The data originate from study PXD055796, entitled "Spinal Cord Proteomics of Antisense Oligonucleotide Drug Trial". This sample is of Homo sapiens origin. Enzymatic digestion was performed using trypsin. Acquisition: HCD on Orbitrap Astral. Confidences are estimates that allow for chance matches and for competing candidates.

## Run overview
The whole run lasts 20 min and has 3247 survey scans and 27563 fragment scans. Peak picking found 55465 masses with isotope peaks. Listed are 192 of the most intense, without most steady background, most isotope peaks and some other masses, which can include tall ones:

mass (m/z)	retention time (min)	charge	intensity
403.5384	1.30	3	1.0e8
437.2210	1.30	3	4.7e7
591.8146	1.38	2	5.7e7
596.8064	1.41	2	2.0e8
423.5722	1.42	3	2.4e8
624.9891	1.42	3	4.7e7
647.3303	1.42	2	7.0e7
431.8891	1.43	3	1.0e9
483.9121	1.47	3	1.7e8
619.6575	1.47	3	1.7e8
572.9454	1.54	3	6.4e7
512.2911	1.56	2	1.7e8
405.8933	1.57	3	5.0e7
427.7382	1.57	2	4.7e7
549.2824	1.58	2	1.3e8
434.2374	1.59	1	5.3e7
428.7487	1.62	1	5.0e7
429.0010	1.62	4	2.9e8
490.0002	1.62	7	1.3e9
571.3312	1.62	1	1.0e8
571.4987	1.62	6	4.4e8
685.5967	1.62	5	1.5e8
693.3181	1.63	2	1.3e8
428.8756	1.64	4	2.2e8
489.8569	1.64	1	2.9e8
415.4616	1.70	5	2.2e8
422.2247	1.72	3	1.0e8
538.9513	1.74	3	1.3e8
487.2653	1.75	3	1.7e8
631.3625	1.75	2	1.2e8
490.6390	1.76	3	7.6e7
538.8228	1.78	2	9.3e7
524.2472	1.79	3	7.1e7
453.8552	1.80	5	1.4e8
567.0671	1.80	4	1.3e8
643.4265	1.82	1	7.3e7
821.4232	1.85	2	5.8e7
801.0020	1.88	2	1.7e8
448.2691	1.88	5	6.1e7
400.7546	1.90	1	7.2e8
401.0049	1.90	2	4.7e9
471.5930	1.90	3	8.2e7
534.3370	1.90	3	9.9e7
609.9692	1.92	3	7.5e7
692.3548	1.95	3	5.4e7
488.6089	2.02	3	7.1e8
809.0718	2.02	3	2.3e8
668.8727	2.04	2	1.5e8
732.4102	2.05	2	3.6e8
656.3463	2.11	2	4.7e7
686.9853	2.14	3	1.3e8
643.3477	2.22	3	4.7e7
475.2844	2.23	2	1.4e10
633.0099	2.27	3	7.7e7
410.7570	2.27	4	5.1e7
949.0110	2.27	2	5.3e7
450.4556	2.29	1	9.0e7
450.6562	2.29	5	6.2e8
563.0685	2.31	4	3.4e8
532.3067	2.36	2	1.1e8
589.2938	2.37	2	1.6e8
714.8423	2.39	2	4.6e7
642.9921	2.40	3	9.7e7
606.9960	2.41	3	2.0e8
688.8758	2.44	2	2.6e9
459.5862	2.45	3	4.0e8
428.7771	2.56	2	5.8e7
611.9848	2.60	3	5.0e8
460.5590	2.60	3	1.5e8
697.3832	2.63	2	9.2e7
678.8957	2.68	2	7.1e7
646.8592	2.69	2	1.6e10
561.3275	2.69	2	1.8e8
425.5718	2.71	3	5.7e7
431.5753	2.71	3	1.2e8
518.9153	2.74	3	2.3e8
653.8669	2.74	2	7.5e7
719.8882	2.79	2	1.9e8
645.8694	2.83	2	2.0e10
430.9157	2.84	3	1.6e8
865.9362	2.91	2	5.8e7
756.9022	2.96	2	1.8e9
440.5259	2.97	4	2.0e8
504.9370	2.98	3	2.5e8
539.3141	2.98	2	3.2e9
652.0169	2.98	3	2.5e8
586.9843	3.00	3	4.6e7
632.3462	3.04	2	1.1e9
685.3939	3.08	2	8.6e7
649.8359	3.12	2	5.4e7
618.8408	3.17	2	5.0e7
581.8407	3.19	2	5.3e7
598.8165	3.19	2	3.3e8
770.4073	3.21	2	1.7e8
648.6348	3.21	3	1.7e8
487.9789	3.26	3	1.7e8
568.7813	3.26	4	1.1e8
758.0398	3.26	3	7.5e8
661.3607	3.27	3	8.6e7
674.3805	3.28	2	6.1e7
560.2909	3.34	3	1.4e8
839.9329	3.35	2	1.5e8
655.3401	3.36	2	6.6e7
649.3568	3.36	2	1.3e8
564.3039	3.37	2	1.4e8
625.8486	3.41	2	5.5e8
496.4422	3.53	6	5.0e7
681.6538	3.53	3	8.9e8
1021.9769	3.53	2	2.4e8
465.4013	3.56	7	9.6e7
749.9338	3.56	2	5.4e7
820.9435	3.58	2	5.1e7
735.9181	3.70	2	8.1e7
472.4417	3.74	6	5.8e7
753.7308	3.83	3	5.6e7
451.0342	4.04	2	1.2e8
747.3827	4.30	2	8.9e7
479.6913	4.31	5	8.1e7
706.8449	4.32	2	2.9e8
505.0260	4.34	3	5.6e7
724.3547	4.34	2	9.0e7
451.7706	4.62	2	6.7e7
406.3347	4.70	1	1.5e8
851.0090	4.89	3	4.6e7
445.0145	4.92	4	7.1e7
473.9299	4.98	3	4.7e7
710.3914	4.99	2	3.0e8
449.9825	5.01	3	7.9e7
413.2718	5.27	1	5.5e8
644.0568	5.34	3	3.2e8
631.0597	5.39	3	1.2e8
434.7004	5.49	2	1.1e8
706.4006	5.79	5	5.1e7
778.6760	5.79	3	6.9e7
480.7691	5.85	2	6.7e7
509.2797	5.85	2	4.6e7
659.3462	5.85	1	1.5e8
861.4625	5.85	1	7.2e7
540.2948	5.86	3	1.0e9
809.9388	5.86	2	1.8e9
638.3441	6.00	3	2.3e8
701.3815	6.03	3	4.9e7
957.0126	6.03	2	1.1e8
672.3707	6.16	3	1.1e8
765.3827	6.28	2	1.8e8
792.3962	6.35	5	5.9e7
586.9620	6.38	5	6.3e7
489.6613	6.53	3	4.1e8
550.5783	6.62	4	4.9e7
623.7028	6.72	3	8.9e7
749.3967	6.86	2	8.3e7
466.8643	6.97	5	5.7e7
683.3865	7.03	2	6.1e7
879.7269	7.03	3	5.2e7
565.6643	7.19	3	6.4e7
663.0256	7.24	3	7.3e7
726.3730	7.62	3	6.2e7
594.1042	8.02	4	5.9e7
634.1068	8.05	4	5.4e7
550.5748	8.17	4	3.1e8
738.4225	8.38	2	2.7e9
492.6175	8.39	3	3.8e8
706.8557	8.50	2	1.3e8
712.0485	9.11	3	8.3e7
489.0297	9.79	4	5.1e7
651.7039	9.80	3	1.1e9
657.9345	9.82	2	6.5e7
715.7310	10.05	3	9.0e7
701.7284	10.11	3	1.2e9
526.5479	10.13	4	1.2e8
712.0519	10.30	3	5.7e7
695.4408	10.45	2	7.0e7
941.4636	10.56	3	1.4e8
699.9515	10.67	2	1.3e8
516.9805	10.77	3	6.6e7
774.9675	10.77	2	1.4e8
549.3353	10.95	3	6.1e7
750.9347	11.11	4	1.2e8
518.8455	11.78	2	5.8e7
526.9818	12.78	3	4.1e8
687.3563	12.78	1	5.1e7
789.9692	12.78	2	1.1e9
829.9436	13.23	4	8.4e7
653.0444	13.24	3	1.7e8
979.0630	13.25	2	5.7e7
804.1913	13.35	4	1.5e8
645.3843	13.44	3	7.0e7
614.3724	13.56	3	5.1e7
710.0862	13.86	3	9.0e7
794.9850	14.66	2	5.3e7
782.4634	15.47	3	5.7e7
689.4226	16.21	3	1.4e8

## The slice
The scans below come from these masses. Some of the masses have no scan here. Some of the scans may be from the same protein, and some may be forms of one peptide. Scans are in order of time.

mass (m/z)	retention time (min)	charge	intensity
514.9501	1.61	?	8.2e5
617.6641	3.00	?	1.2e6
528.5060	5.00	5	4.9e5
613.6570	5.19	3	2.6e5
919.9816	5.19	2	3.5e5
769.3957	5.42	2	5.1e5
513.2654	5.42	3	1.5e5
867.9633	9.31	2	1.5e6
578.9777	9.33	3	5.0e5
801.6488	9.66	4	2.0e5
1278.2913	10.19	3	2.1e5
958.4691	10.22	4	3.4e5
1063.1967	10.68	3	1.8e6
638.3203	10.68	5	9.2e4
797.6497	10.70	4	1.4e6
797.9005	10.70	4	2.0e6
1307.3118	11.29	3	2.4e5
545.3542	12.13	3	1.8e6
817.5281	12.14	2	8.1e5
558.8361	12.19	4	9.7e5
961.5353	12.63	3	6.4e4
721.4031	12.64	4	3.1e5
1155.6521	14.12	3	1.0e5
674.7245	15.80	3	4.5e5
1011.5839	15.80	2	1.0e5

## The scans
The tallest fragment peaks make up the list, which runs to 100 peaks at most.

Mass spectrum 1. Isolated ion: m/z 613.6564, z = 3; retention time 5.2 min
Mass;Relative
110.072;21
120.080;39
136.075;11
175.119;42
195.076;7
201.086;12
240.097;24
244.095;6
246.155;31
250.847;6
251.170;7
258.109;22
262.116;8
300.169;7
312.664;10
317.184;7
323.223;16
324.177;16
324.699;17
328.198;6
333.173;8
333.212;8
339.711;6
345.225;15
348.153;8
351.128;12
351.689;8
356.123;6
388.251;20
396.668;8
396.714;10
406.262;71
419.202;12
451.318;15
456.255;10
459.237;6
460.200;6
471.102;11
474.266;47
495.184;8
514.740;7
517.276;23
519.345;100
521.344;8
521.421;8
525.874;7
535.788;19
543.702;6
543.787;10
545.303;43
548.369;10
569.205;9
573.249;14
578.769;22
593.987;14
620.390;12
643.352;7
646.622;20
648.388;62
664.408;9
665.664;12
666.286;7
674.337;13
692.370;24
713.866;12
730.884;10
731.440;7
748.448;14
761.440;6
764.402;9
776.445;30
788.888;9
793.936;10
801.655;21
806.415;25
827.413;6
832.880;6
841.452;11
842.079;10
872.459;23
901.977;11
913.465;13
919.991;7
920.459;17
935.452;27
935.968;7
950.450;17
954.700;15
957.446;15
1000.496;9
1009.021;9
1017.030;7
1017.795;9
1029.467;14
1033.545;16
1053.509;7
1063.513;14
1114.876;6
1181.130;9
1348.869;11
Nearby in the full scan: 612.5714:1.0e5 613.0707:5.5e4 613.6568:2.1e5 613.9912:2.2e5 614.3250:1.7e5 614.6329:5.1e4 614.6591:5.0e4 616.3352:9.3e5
Assignments:
ion	m/z
y_1	175.119
y_2	246.155
y_3	345.225
y_4	474.266
y_5	545.303
y_6	692.370
y_7	806.415
y_8	935.452
y_9	1063.513
b_1	406.262
b_2	519.345
b_3	648.388
b_4	776.445
b_6	1033.545
y_3-NH3	328.198
y_4-H2O	456.255
a_3	620.390
a_4	748.448
int. AE	201.086
int. EQ-H2O	240.097
int. EN	244.095
int. EQ	258.109
int. NF	262.116
int. FAE	348.153
immonium F	120.080
Leading candidate: [TMTpro]-TLEQQENFAEVAR - almost certain

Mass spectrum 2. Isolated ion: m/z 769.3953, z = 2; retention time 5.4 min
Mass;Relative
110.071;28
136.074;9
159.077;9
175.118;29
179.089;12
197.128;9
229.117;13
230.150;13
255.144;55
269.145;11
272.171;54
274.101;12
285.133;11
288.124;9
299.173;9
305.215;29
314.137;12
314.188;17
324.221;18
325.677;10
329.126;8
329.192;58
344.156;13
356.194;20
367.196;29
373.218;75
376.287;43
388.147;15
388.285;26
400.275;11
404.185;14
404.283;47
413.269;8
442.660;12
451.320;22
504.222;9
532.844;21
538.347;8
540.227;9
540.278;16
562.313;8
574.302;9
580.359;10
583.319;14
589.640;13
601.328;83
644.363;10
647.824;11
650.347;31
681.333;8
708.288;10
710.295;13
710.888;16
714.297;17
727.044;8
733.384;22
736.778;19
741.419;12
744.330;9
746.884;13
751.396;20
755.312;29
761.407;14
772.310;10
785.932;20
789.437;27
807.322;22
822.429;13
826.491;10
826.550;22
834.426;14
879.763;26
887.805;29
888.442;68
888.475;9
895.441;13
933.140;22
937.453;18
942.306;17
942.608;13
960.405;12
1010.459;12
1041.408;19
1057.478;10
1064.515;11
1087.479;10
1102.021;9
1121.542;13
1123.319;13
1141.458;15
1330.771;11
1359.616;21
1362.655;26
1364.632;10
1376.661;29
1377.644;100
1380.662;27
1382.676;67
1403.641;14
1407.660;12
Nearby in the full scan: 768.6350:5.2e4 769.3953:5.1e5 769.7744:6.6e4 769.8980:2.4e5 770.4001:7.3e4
Assignments:
ion	m/z
y_1	175.118
y_2	272.171
y_3	373.218
y_5	601.328
y_8	888.442
b_1	404.283
b_3	650.347
b_4	751.396
b_5	822.429
b_6	937.453
y_2-NH3	255.144
y_3-NH3	356.194
y_5-H2O	583.319
b_4-H2O	733.384
a_1	376.287
intact tag	305.215
Leading candidate: [TMTpro]-VMDTADLDTPR - almost certain

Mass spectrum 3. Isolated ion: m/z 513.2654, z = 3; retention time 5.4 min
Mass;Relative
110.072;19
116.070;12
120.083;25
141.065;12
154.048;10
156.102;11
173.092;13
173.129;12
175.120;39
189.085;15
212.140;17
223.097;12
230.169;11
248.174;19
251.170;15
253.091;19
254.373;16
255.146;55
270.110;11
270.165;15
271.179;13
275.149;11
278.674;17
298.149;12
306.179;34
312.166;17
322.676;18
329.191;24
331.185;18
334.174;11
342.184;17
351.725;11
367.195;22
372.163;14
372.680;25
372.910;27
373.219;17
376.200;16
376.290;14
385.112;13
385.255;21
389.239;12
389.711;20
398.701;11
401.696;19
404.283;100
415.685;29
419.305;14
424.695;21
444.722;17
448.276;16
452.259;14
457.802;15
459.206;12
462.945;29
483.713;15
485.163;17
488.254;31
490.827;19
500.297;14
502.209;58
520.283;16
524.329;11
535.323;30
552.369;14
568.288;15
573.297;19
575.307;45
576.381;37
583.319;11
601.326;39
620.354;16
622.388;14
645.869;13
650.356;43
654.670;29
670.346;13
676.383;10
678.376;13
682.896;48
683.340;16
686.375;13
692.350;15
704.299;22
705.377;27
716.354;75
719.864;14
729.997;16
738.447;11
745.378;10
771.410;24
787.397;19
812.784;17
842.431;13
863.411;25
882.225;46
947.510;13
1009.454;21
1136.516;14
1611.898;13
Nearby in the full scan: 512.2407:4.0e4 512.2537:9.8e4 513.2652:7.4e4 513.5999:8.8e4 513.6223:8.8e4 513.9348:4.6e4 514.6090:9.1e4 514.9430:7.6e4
Same neutral mass as scan 2, at another charge and at about the same time. The peaks in common include that scan's b_1, b_3, y_1, y_3 and y_5.
Assignments:
ion	m/z
y_1	175.120
y_3	373.219
y_4	488.254
y_5	601.326
y_6	716.354
y_7	787.397
y_8++	444.722
b_1	404.283
b_2	535.323
b_3	650.356
y_2-NH3	255.146
y_5-H2O	583.319
a_1	376.290
Leading candidate: [TMTpro]-VMDTADLDTPR - almost certain

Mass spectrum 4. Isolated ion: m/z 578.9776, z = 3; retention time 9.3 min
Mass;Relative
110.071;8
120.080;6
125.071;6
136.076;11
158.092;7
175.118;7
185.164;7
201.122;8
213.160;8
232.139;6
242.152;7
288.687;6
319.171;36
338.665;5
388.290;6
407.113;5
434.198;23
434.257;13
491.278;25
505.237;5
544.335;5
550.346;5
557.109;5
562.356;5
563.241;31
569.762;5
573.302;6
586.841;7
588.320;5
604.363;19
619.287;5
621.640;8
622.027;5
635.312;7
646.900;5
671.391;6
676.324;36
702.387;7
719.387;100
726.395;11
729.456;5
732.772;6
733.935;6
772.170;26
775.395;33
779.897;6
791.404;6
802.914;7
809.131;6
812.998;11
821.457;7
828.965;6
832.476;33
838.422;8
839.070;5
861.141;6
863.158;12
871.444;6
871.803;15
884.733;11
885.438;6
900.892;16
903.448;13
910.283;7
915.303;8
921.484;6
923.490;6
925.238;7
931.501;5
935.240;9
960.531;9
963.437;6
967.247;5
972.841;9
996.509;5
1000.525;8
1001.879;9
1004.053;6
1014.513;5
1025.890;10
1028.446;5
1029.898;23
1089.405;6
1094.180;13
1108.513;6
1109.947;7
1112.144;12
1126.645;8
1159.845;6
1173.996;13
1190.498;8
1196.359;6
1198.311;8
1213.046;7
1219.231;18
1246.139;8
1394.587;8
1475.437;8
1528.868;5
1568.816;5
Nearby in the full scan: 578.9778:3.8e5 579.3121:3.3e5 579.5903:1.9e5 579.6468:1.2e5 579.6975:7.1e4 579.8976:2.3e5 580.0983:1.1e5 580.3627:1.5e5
Assignments:
ion	m/z
y_1	175.118
y_2	232.139
y_3	319.171
y_4	434.198
y_5	563.241
y_6	676.324
y_6++	338.665
y_7	775.395
y_8	903.448
b_1	434.257
b_2	491.278
b_3	604.363
b_4	719.387
b_5	832.476
b_6	960.531
y_1-NH3	158.092
y_8-H2O	885.438
precursor-NH3+++	573.302
Leading candidate: [TMTpro]-EGLDLQVLEDSGR - almost certain

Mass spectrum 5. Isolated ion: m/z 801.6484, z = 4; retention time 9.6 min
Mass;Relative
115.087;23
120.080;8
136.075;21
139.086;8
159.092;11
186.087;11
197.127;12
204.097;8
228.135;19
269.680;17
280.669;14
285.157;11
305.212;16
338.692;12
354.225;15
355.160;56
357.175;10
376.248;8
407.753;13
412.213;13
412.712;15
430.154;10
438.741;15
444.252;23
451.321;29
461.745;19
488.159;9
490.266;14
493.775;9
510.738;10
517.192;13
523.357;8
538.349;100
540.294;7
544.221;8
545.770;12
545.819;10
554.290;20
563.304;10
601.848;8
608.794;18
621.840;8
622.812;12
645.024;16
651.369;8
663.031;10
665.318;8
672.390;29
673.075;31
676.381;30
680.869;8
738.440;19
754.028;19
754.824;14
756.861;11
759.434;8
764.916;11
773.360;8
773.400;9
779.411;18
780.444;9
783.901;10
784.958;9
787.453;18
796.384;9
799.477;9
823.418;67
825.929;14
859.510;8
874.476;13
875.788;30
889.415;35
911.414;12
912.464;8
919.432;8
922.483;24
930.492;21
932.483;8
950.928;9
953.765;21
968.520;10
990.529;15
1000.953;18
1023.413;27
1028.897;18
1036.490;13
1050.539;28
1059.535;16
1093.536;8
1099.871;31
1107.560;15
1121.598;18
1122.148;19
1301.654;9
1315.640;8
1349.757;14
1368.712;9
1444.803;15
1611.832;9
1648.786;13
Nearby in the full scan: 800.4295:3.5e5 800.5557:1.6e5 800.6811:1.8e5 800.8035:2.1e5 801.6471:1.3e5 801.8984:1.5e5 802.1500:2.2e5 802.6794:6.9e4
Assignments:
ion	m/z
y_1	451.321
y_2	538.349
y_2++	269.680
y_6	930.492
y_7	1059.535
y_9	1301.654
y_12	1611.832
b_2	563.304
b_3	676.381
b_4	823.418
b_5	922.483
b_6	1050.539
b_7	1107.560
y_6-H2O	912.464
int. VQG	285.157
int. PQE	355.160
int. NIE	357.175
immonium Y	136.075
intact tag	305.212
Leading candidate: [TMTpro]-EEIM[Oxidation]VQGMPQEPVNIEEGDGYSK[TMTpro] - almost certain

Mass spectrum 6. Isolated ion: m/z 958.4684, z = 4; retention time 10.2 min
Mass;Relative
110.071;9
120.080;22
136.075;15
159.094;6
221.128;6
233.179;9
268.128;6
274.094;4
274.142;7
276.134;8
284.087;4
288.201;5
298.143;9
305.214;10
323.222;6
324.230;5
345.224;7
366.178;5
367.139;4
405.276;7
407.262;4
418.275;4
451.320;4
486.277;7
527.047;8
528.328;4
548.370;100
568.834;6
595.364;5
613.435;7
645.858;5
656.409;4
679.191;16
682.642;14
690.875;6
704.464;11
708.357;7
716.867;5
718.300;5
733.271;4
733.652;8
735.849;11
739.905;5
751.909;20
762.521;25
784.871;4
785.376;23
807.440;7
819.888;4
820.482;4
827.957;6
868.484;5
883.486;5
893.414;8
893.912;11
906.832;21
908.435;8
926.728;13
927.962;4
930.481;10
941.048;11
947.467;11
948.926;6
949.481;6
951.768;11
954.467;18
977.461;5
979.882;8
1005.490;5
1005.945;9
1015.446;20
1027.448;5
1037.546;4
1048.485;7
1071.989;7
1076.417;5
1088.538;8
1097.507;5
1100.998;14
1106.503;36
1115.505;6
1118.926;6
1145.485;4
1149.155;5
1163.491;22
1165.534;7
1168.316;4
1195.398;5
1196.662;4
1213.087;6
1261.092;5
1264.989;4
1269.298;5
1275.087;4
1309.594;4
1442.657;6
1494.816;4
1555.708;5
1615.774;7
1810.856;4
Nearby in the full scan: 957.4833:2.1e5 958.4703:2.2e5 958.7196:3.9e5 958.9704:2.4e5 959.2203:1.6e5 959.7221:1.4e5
Assignments:
ion	m/z
y_1	451.320
y_2	548.370
y_4	704.464
b_7	1163.491
b_10++	735.849
b_11++	785.376
b_13++	893.414
b_15++	1015.446
b_16++	1071.989
b_17++	1115.505
b_20++	1275.087
b_23++	1442.657
b_7-H2O	1145.485
b_12-H2O++	819.888
b_14-H2O++	948.926
b_17-H2O++	1106.503
b_21-H2O++	1309.594
b_25-NH3++	1555.708
int. PPIV	407.262
immonium H	110.071
immonium F	120.080
immonium Y	136.075
intact tag	305.214
b_13++ iso1	893.912
Leading candidate: [TMTpro]-ESETC[Carbamidomethyl]DHPPIVSEEDISVGYSTFQDGVPK[TMTpro] - almost certain

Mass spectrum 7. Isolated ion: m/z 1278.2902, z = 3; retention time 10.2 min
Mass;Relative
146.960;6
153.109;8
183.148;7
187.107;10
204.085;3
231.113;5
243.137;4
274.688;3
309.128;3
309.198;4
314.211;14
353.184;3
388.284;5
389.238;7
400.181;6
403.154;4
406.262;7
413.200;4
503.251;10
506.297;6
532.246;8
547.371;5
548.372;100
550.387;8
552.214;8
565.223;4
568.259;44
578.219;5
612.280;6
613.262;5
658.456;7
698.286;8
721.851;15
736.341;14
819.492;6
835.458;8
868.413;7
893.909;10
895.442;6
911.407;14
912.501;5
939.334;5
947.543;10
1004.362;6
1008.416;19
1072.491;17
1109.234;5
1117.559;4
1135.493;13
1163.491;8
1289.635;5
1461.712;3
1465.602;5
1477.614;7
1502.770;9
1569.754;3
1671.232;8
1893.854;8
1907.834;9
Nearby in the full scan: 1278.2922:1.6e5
Assignments:
ion	m/z
y_2	548.372
y_2++	274.688
y_5	819.492
y_6	947.543
y_11	1502.770
b_5	911.407
b_7	1163.491
b_11	1569.754
b_6-H2O	1008.416
a_1	406.262
a_7	1135.493
int. QDGV	400.181
Leading candidate: [TMTpro]-ESETC[Carbamidomethyl]DHPPIVSEEDISVGYSTFQDGVPK[TMTpro] picked at isotope +2 - highly likely

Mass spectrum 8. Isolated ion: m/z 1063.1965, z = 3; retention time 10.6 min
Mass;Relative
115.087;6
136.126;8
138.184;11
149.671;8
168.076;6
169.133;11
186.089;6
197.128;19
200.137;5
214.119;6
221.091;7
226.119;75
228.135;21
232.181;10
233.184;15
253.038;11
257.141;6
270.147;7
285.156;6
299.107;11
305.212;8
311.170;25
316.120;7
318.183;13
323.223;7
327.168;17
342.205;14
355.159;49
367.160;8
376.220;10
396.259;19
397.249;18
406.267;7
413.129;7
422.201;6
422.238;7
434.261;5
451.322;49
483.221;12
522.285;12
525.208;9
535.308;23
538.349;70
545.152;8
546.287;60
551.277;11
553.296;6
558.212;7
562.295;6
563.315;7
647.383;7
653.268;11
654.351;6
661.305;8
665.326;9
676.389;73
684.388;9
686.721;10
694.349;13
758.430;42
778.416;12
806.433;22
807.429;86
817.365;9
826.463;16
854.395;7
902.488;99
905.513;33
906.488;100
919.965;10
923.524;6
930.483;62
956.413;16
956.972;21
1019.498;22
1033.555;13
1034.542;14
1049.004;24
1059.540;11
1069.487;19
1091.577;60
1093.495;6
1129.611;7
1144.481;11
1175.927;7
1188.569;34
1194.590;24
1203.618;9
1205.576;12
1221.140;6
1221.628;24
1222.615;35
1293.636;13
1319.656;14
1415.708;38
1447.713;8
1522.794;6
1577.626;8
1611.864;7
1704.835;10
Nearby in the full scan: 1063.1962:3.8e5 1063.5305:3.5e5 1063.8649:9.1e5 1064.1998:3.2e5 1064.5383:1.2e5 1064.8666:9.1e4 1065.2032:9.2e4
Relative to scan 5, this peptide measures about 16.00 Da lighter. The peaks in common include that scan's b_3, y_1, y_2, y_6 and y_7. Moved by the same mass: scan 5's b_4 to 807.429, b_5 to 906.488, b_6 to 1034.542, b_7 to 1091.577.
Assignments:
ion	m/z
y_1	451.322
y_2	538.349
y_4	758.430
y_6	930.483
y_7	1059.540
y_8	1188.569
y_10	1415.708
y_16++	1049.004
b_1	434.261
b_3	676.389
b_4	807.429
b_5	906.488
b_6	1034.542
b_7	1091.577
b_8	1222.615
b_9	1319.656
b_10	1447.713
y_3-NH3	684.388
y_3-H2O++	342.205
b_8-NH3	1205.576
a_1	406.267
a_2	535.308
int. PV-CO	169.133
int. QG	186.089
int. PV	197.128
int. VQ-CO	200.137
int. VN	214.119
int. GY	221.091
int. PQ	226.119
int. VQ	228.135
int. VQG	285.156
int. PVN	311.170
int. PQE	355.159
int. PVNIE	553.296
int. PQEPVN	665.326
intact tag	305.212
Leading candidate: [TMTpro]-EEIMVQGMPQEPVNIEEGDGYSK[TMTpro] - almost certain

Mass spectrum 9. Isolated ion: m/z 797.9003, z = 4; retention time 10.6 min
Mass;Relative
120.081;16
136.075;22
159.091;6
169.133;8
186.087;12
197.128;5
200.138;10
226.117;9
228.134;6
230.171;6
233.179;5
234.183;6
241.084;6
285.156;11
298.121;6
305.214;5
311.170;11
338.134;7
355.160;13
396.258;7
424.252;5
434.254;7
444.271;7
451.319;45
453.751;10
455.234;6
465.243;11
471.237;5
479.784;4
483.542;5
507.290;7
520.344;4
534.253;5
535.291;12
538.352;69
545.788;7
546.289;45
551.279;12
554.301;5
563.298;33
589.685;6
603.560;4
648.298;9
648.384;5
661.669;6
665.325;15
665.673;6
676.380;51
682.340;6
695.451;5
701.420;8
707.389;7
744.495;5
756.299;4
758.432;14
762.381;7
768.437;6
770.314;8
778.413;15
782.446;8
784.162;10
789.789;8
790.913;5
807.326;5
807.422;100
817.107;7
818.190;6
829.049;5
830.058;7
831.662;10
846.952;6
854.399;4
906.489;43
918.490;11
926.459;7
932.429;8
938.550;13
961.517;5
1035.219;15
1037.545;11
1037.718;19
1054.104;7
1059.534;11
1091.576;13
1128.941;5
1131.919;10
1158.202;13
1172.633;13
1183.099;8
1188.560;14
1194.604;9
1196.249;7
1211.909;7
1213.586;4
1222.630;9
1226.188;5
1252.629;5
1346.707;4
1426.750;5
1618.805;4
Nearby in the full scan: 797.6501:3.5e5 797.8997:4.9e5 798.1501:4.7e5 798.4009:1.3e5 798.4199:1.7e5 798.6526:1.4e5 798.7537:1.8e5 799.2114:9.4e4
Assignments:
ion	m/z
y_1	451.319
y_2	538.352
y_3	701.420
y_4	758.432
y_7	1059.534
y_8	1188.560
b_1	434.254
b_2	563.298
b_3	676.380
b_4	807.422
b_5	906.489
b_7	1091.576
b_8	1222.630
y_2-H2O	520.344
y_14-NH3++	926.459
a_3	648.384
int. PV-CO	169.133
int. QG	186.087
int. PV	197.128
int. VQ-CO	200.138
int. PQ	226.117
int. VQ	228.134
int. VQG	285.156
int. PVN	311.170
int. PQE	355.160
int. PVNI	424.252
int. PQEPV	551.279
int. PQEPVN	665.325
int. PVNIEE	682.340
immonium Y	136.075
intact tag	305.214
Leading candidate: [TMTpro]-EEIMVQGMPQEPVNIEEGDGYSK[TMTpro] picked at isotope +1 - almost certain

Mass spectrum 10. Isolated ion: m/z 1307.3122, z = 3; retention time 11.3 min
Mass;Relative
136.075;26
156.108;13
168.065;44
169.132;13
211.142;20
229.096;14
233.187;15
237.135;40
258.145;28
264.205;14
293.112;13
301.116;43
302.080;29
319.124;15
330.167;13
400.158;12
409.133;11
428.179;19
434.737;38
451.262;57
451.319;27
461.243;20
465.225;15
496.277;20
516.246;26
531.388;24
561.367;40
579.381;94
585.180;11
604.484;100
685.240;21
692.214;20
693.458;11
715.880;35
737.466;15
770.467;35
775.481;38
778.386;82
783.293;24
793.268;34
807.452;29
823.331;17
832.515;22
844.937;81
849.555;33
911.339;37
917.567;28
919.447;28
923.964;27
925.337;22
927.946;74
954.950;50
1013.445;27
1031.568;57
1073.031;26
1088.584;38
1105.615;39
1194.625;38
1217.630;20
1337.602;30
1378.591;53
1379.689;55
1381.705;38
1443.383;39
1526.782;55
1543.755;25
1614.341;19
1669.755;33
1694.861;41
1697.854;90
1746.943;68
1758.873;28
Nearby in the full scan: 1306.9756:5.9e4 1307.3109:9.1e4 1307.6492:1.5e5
Assignments:
ion	m/z
y_1	451.319
y_2	579.381
y_13++	927.946
b_2	531.388
b_6	1031.568
b_7	1088.584
b_8	1217.630
b_10	1543.755
y_2-H2O	561.367
y_16-NH3++	1073.031
immonium Y	136.075
Leading candidate: [TMTpro]-LLNQEEGEYYN[Deamidated]VPIPEGDEEGNM[Oxidation]ELRQK[TMTpro] picked at isotope +1 - about even; alternatively [TMTpro]-LLNQEEGEYYNVPIPEGDEEGN[Deamidated]M[Oxidation]ELRQK[TMTpro] picked at isotope +1 - less likely

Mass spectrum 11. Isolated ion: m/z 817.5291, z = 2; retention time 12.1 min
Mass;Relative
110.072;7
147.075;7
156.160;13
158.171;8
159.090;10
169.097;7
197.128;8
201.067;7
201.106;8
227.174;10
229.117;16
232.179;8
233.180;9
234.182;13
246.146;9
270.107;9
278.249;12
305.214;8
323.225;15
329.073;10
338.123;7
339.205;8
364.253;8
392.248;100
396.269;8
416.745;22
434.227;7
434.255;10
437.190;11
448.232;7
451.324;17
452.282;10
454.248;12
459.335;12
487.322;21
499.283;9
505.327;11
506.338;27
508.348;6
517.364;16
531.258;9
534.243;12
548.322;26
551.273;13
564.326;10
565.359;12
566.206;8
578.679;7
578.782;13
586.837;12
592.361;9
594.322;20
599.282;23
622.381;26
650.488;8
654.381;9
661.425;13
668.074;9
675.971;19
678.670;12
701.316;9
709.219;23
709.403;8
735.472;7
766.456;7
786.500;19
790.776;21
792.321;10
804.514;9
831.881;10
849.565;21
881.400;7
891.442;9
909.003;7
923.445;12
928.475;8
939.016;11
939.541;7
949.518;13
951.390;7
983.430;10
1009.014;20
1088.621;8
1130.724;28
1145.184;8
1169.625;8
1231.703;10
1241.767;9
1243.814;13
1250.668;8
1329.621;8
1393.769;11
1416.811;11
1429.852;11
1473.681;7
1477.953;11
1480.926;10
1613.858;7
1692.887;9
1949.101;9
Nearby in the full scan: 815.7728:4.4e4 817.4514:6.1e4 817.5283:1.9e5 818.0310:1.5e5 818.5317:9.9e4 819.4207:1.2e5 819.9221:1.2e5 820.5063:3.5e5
Assignments:
ion	m/z
y_1	451.324
y_2	565.359
y_3	622.381
y_4	735.472
b_1	392.248
b_2	505.327
b_5	786.500
b_2-H2O	487.322
a_1	364.253
intact tag	305.214
Leading candidate: [TMTpro]-SIPALLLGNK[TMTpro] - almost certain

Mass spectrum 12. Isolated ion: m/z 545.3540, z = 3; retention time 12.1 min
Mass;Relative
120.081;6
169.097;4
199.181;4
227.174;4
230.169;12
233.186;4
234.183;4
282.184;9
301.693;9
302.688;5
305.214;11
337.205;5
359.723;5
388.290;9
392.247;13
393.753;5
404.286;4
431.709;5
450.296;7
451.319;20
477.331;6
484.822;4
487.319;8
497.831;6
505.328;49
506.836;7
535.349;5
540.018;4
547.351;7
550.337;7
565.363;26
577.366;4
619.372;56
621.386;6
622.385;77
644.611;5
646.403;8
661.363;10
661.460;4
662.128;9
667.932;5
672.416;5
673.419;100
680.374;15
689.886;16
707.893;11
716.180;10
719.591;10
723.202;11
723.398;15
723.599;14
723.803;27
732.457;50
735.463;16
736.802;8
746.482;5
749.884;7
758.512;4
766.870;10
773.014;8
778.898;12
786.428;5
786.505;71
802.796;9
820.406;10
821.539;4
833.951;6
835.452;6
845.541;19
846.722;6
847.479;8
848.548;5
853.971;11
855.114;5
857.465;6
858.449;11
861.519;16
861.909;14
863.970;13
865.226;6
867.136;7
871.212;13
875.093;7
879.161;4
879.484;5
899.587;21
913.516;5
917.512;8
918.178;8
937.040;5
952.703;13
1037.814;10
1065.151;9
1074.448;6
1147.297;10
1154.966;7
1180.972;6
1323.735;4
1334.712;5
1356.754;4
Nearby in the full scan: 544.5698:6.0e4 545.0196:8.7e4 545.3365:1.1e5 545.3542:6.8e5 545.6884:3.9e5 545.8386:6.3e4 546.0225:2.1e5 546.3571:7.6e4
The same neutral mass as scan 11, at another charge and at about the same time. Recurring here: that scan's b_1, b_2, b_5, y_1, y_2, y_3 and y_4.
Assignments:
ion	m/z
y_1	451.319
y_2	565.363
y_3	622.385
y_4	735.463
y_5	848.548
b_1	392.247
b_2	505.328
b_4	673.419
b_5	786.505
b_6	899.587
y_2-H2O	547.351
y_4-NH3++	359.723
b_2-H2O	487.319
a_2	477.331
a_5	758.512
intact tag	305.214
Leading candidate: [TMTpro]-SIPALLLGNK[TMTpro] - almost certain

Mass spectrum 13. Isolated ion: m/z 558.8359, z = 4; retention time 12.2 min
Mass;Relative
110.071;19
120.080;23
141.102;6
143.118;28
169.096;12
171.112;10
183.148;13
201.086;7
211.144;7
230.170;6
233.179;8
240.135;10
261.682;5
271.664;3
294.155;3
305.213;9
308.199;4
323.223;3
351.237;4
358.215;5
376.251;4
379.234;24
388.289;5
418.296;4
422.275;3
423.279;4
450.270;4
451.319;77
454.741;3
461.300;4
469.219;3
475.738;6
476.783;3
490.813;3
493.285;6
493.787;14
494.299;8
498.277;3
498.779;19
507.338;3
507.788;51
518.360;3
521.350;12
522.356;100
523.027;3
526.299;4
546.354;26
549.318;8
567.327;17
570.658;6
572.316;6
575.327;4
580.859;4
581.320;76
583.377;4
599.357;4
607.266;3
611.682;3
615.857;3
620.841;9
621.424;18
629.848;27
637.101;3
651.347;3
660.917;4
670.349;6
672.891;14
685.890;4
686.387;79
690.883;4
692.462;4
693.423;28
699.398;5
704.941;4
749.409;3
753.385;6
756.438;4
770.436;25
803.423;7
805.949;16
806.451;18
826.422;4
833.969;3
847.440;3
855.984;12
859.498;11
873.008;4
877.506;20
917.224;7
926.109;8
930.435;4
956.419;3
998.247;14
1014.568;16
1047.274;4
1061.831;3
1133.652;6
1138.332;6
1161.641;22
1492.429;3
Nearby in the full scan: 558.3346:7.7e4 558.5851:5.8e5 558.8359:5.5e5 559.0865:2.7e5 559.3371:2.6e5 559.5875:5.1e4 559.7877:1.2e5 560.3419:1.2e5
Assignments:
ion	m/z
y_1	451.319
y_2	522.356
y_2++	261.682
y_3	621.424
y_4	692.462
b_1	376.251
b_3	546.354
b_4	693.423
b_6	877.506
b_7	1014.568
b_7++	507.788
b_8	1161.641
b_8++	581.320
b_9++	629.848
b_10++	686.387
b_12++	770.436
b_13++	805.949
b_6-H2O	859.498
b_7-H2O++	498.779
b_8-H2O++	572.316
b_9-H2O++	620.841
a_3	518.360
int. PA-CO	141.102
int. GI-CO	143.118
int. PA	169.096
int. GI	171.112
int. PL-CO	183.148
int. PL	211.144
int. PAA	240.135
int. PLPA	379.234
int. PLPAA	450.270
int. FPSH	469.219
immonium H	110.071
immonium F	120.080
intact tag	305.213
b_13++ iso1	806.451
Leading candidate: [TMTpro]-AGIFPSHFPLPAAVAK[TMTpro] picked at isotope +1 - almost certain

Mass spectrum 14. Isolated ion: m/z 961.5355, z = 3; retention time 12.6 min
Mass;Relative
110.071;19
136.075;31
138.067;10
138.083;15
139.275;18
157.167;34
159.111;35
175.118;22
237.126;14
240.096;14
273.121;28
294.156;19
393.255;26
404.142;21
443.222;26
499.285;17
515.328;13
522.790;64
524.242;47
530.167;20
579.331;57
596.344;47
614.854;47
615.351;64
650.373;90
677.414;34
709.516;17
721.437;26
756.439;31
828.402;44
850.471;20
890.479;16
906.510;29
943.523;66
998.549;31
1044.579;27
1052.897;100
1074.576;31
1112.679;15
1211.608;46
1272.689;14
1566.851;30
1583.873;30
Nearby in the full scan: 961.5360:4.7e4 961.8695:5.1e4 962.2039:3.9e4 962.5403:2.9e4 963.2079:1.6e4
Assignments:
ion	m/z
y_1	175.118
y_4	515.328
y_10	1112.679
y_14	1583.873
b_3	596.344
b_7	1044.579
b_7++	522.790
b_8++	579.331
b_9++	614.854
b_10++	650.373
y_14-NH3	1566.851
immonium H	110.071
immonium Y	136.075
b_9++ iso1	615.351
Leading candidate: [TMTpro]-SGFTPLHIAAHYGNVNVATLLLNR - highly likely

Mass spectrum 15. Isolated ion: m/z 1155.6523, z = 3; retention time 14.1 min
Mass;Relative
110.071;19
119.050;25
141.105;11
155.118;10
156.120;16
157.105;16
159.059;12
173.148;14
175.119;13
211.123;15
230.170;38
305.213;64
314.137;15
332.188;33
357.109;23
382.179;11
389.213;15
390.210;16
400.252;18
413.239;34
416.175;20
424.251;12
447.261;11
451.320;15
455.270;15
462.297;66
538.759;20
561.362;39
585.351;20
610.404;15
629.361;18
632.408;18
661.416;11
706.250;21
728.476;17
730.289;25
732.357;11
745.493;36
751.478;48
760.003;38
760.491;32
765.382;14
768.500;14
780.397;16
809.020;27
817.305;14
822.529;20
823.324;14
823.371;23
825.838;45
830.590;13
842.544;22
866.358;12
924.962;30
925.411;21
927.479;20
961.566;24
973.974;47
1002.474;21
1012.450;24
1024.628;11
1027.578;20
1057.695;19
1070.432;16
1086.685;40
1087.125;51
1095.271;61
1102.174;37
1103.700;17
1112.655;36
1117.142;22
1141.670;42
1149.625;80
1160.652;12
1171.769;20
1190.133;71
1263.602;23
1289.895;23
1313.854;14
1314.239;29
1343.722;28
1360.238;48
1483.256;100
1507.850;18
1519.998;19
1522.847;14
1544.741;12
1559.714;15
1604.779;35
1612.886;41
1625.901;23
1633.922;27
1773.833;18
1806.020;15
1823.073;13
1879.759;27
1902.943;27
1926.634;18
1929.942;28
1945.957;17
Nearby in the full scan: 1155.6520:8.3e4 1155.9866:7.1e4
Assignments:
ion	m/z
y_1	175.119
y_3	389.213
y_6	765.382
y_7	925.411
y_8	1012.450
y_16++	973.974
y_17++	1190.133
immonium H	110.071
intact tag	305.213
Leading candidate: [TMTpro]-RVLALLDK[TMTpro]PPFLTQ[Deamidated]LHSC[Carbamidomethyl]FQTVDR picked at isotope +1 - less likely; alternatively [TMTpro]-RVLALLDK[TMTpro]PPFLTQLHSC[Carbamidomethyl]FQTVDR picked at isotope +2 - less likely
The extra dalton could be deamidation or an isotope peak.

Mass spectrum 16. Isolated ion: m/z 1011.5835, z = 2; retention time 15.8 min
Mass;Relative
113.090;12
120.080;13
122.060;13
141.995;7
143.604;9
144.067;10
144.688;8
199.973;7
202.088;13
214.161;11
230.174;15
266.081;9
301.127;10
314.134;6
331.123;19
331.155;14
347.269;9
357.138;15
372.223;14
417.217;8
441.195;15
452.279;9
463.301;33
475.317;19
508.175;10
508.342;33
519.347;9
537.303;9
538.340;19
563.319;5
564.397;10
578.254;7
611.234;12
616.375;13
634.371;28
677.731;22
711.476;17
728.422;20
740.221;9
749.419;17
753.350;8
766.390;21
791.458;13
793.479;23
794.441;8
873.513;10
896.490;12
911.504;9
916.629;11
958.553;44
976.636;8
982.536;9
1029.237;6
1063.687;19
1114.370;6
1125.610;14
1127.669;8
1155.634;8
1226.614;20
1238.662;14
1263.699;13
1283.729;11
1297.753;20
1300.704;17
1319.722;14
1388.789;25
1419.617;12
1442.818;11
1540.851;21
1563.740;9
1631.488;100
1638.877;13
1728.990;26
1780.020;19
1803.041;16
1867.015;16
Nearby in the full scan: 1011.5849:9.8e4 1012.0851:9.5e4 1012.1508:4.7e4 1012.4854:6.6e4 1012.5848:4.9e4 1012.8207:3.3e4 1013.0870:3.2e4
Assignments:
ion	m/z
y_2	508.342
y_7	1127.669
y_9	1388.789
b_2	519.347
b_3	634.371
b_7	1155.634
y_7-CH4SO	1063.687
b_8-CH4SO	1238.662
immonium F	120.080
Leading candidate: [TMTpro]-LTDFNFLM[Oxidation]VLGK[TMTpro] - highly likely

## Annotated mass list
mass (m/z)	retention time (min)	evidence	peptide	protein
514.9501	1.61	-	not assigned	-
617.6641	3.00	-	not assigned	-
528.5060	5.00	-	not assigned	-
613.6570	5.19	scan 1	[TMTpro]-TLEQQENFAEVAR	ANK2
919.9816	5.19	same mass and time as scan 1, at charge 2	[TMTpro]-TLEQQENFAEVAR	ANK2
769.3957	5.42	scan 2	[TMTpro]-VMDTADLDTPR	RASL12
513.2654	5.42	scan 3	[TMTpro]-VMDTADLDTPR	RASL12
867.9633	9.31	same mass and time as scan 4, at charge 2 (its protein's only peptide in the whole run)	[TMTpro]-EGLDLQVLEDSGR	CLSTN1 (rests on one peptide)
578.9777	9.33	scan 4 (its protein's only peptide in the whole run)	[TMTpro]-EGLDLQVLEDSGR	CLSTN1 (rests on one peptide)
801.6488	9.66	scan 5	[TMTpro]-EEIM[Oxidation]VQGMPQEPVNIEEGDGYSK[TMTpro]	ANK2
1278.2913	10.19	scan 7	[TMTpro]-ESETC[Carbamidomethyl]DHPPIVSEEDISVGYSTFQDGVPK[TMTpro] picked at isotope +2	ANK2
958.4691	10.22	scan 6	[TMTpro]-ESETC[Carbamidomethyl]DHPPIVSEEDISVGYSTFQDGVPK[TMTpro]	ANK2
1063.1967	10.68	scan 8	[TMTpro]-EEIMVQGMPQEPVNIEEGDGYSK[TMTpro]	ANK2
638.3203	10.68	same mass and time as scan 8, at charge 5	[TMTpro]-EEIMVQGMPQEPVNIEEGDGYSK[TMTpro]	ANK2
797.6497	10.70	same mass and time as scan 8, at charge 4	[TMTpro]-EEIMVQGMPQEPVNIEEGDGYSK[TMTpro]	ANK2
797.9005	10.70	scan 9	[TMTpro]-EEIMVQGMPQEPVNIEEGDGYSK[TMTpro] picked at isotope +1	ANK2
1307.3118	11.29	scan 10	[TMTpro]-LLNQEEGEYYN[Deamidated]VPIPEGDEEGNM[Oxidation]ELRQK[TMTpro] picked at isotope +1 (only a guess)	PRKCA, if the peptide is right
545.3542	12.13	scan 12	[TMTpro]-SIPALLLGNK[TMTpro]	RASL12
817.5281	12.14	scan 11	[TMTpro]-SIPALLLGNK[TMTpro]	RASL12
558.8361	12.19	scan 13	[TMTpro]-AGIFPSHFPLPAAVAK[TMTpro] picked at isotope +1	ANK2
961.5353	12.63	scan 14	[TMTpro]-SGFTPLHIAAHYGNVNVATLLLNR	ANK2
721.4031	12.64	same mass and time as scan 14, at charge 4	[TMTpro]-SGFTPLHIAAHYGNVNVATLLLNR	ANK2
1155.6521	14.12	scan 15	[TMTpro]-RVLALLDK[TMTpro]PPFLTQ[Deamidated]LHSC[Carbamidomethyl]FQTVDR picked at isotope +1 (only a guess)	PRKCA, if the peptide is right
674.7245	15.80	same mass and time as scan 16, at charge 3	[TMTpro]-LTDFNFLM[Oxidation]VLGK[TMTpro]	PRKCA (or a close relative)
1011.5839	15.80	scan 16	[TMTpro]-LTDFNFLM[Oxidation]VLGK[TMTpro]	PRKCA (or a close relative)

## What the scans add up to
- Scans 1, 5, 6, 7, 8, 9, 13 and 14: 5 peptides of Ankyrin-2 (ANK2, Q01484). These scans cover residues 232-255, 1357-1369, 2480-2495, 3702-3730 and 3916-3938 of its 3957 residues.
- Scans 2, 3, 11 and 12: 2 peptides of Ras-like protein family member 12 (RASL12, Q9NYN1). These scans cover residues 72-82 and 126-135 of its 266 residues.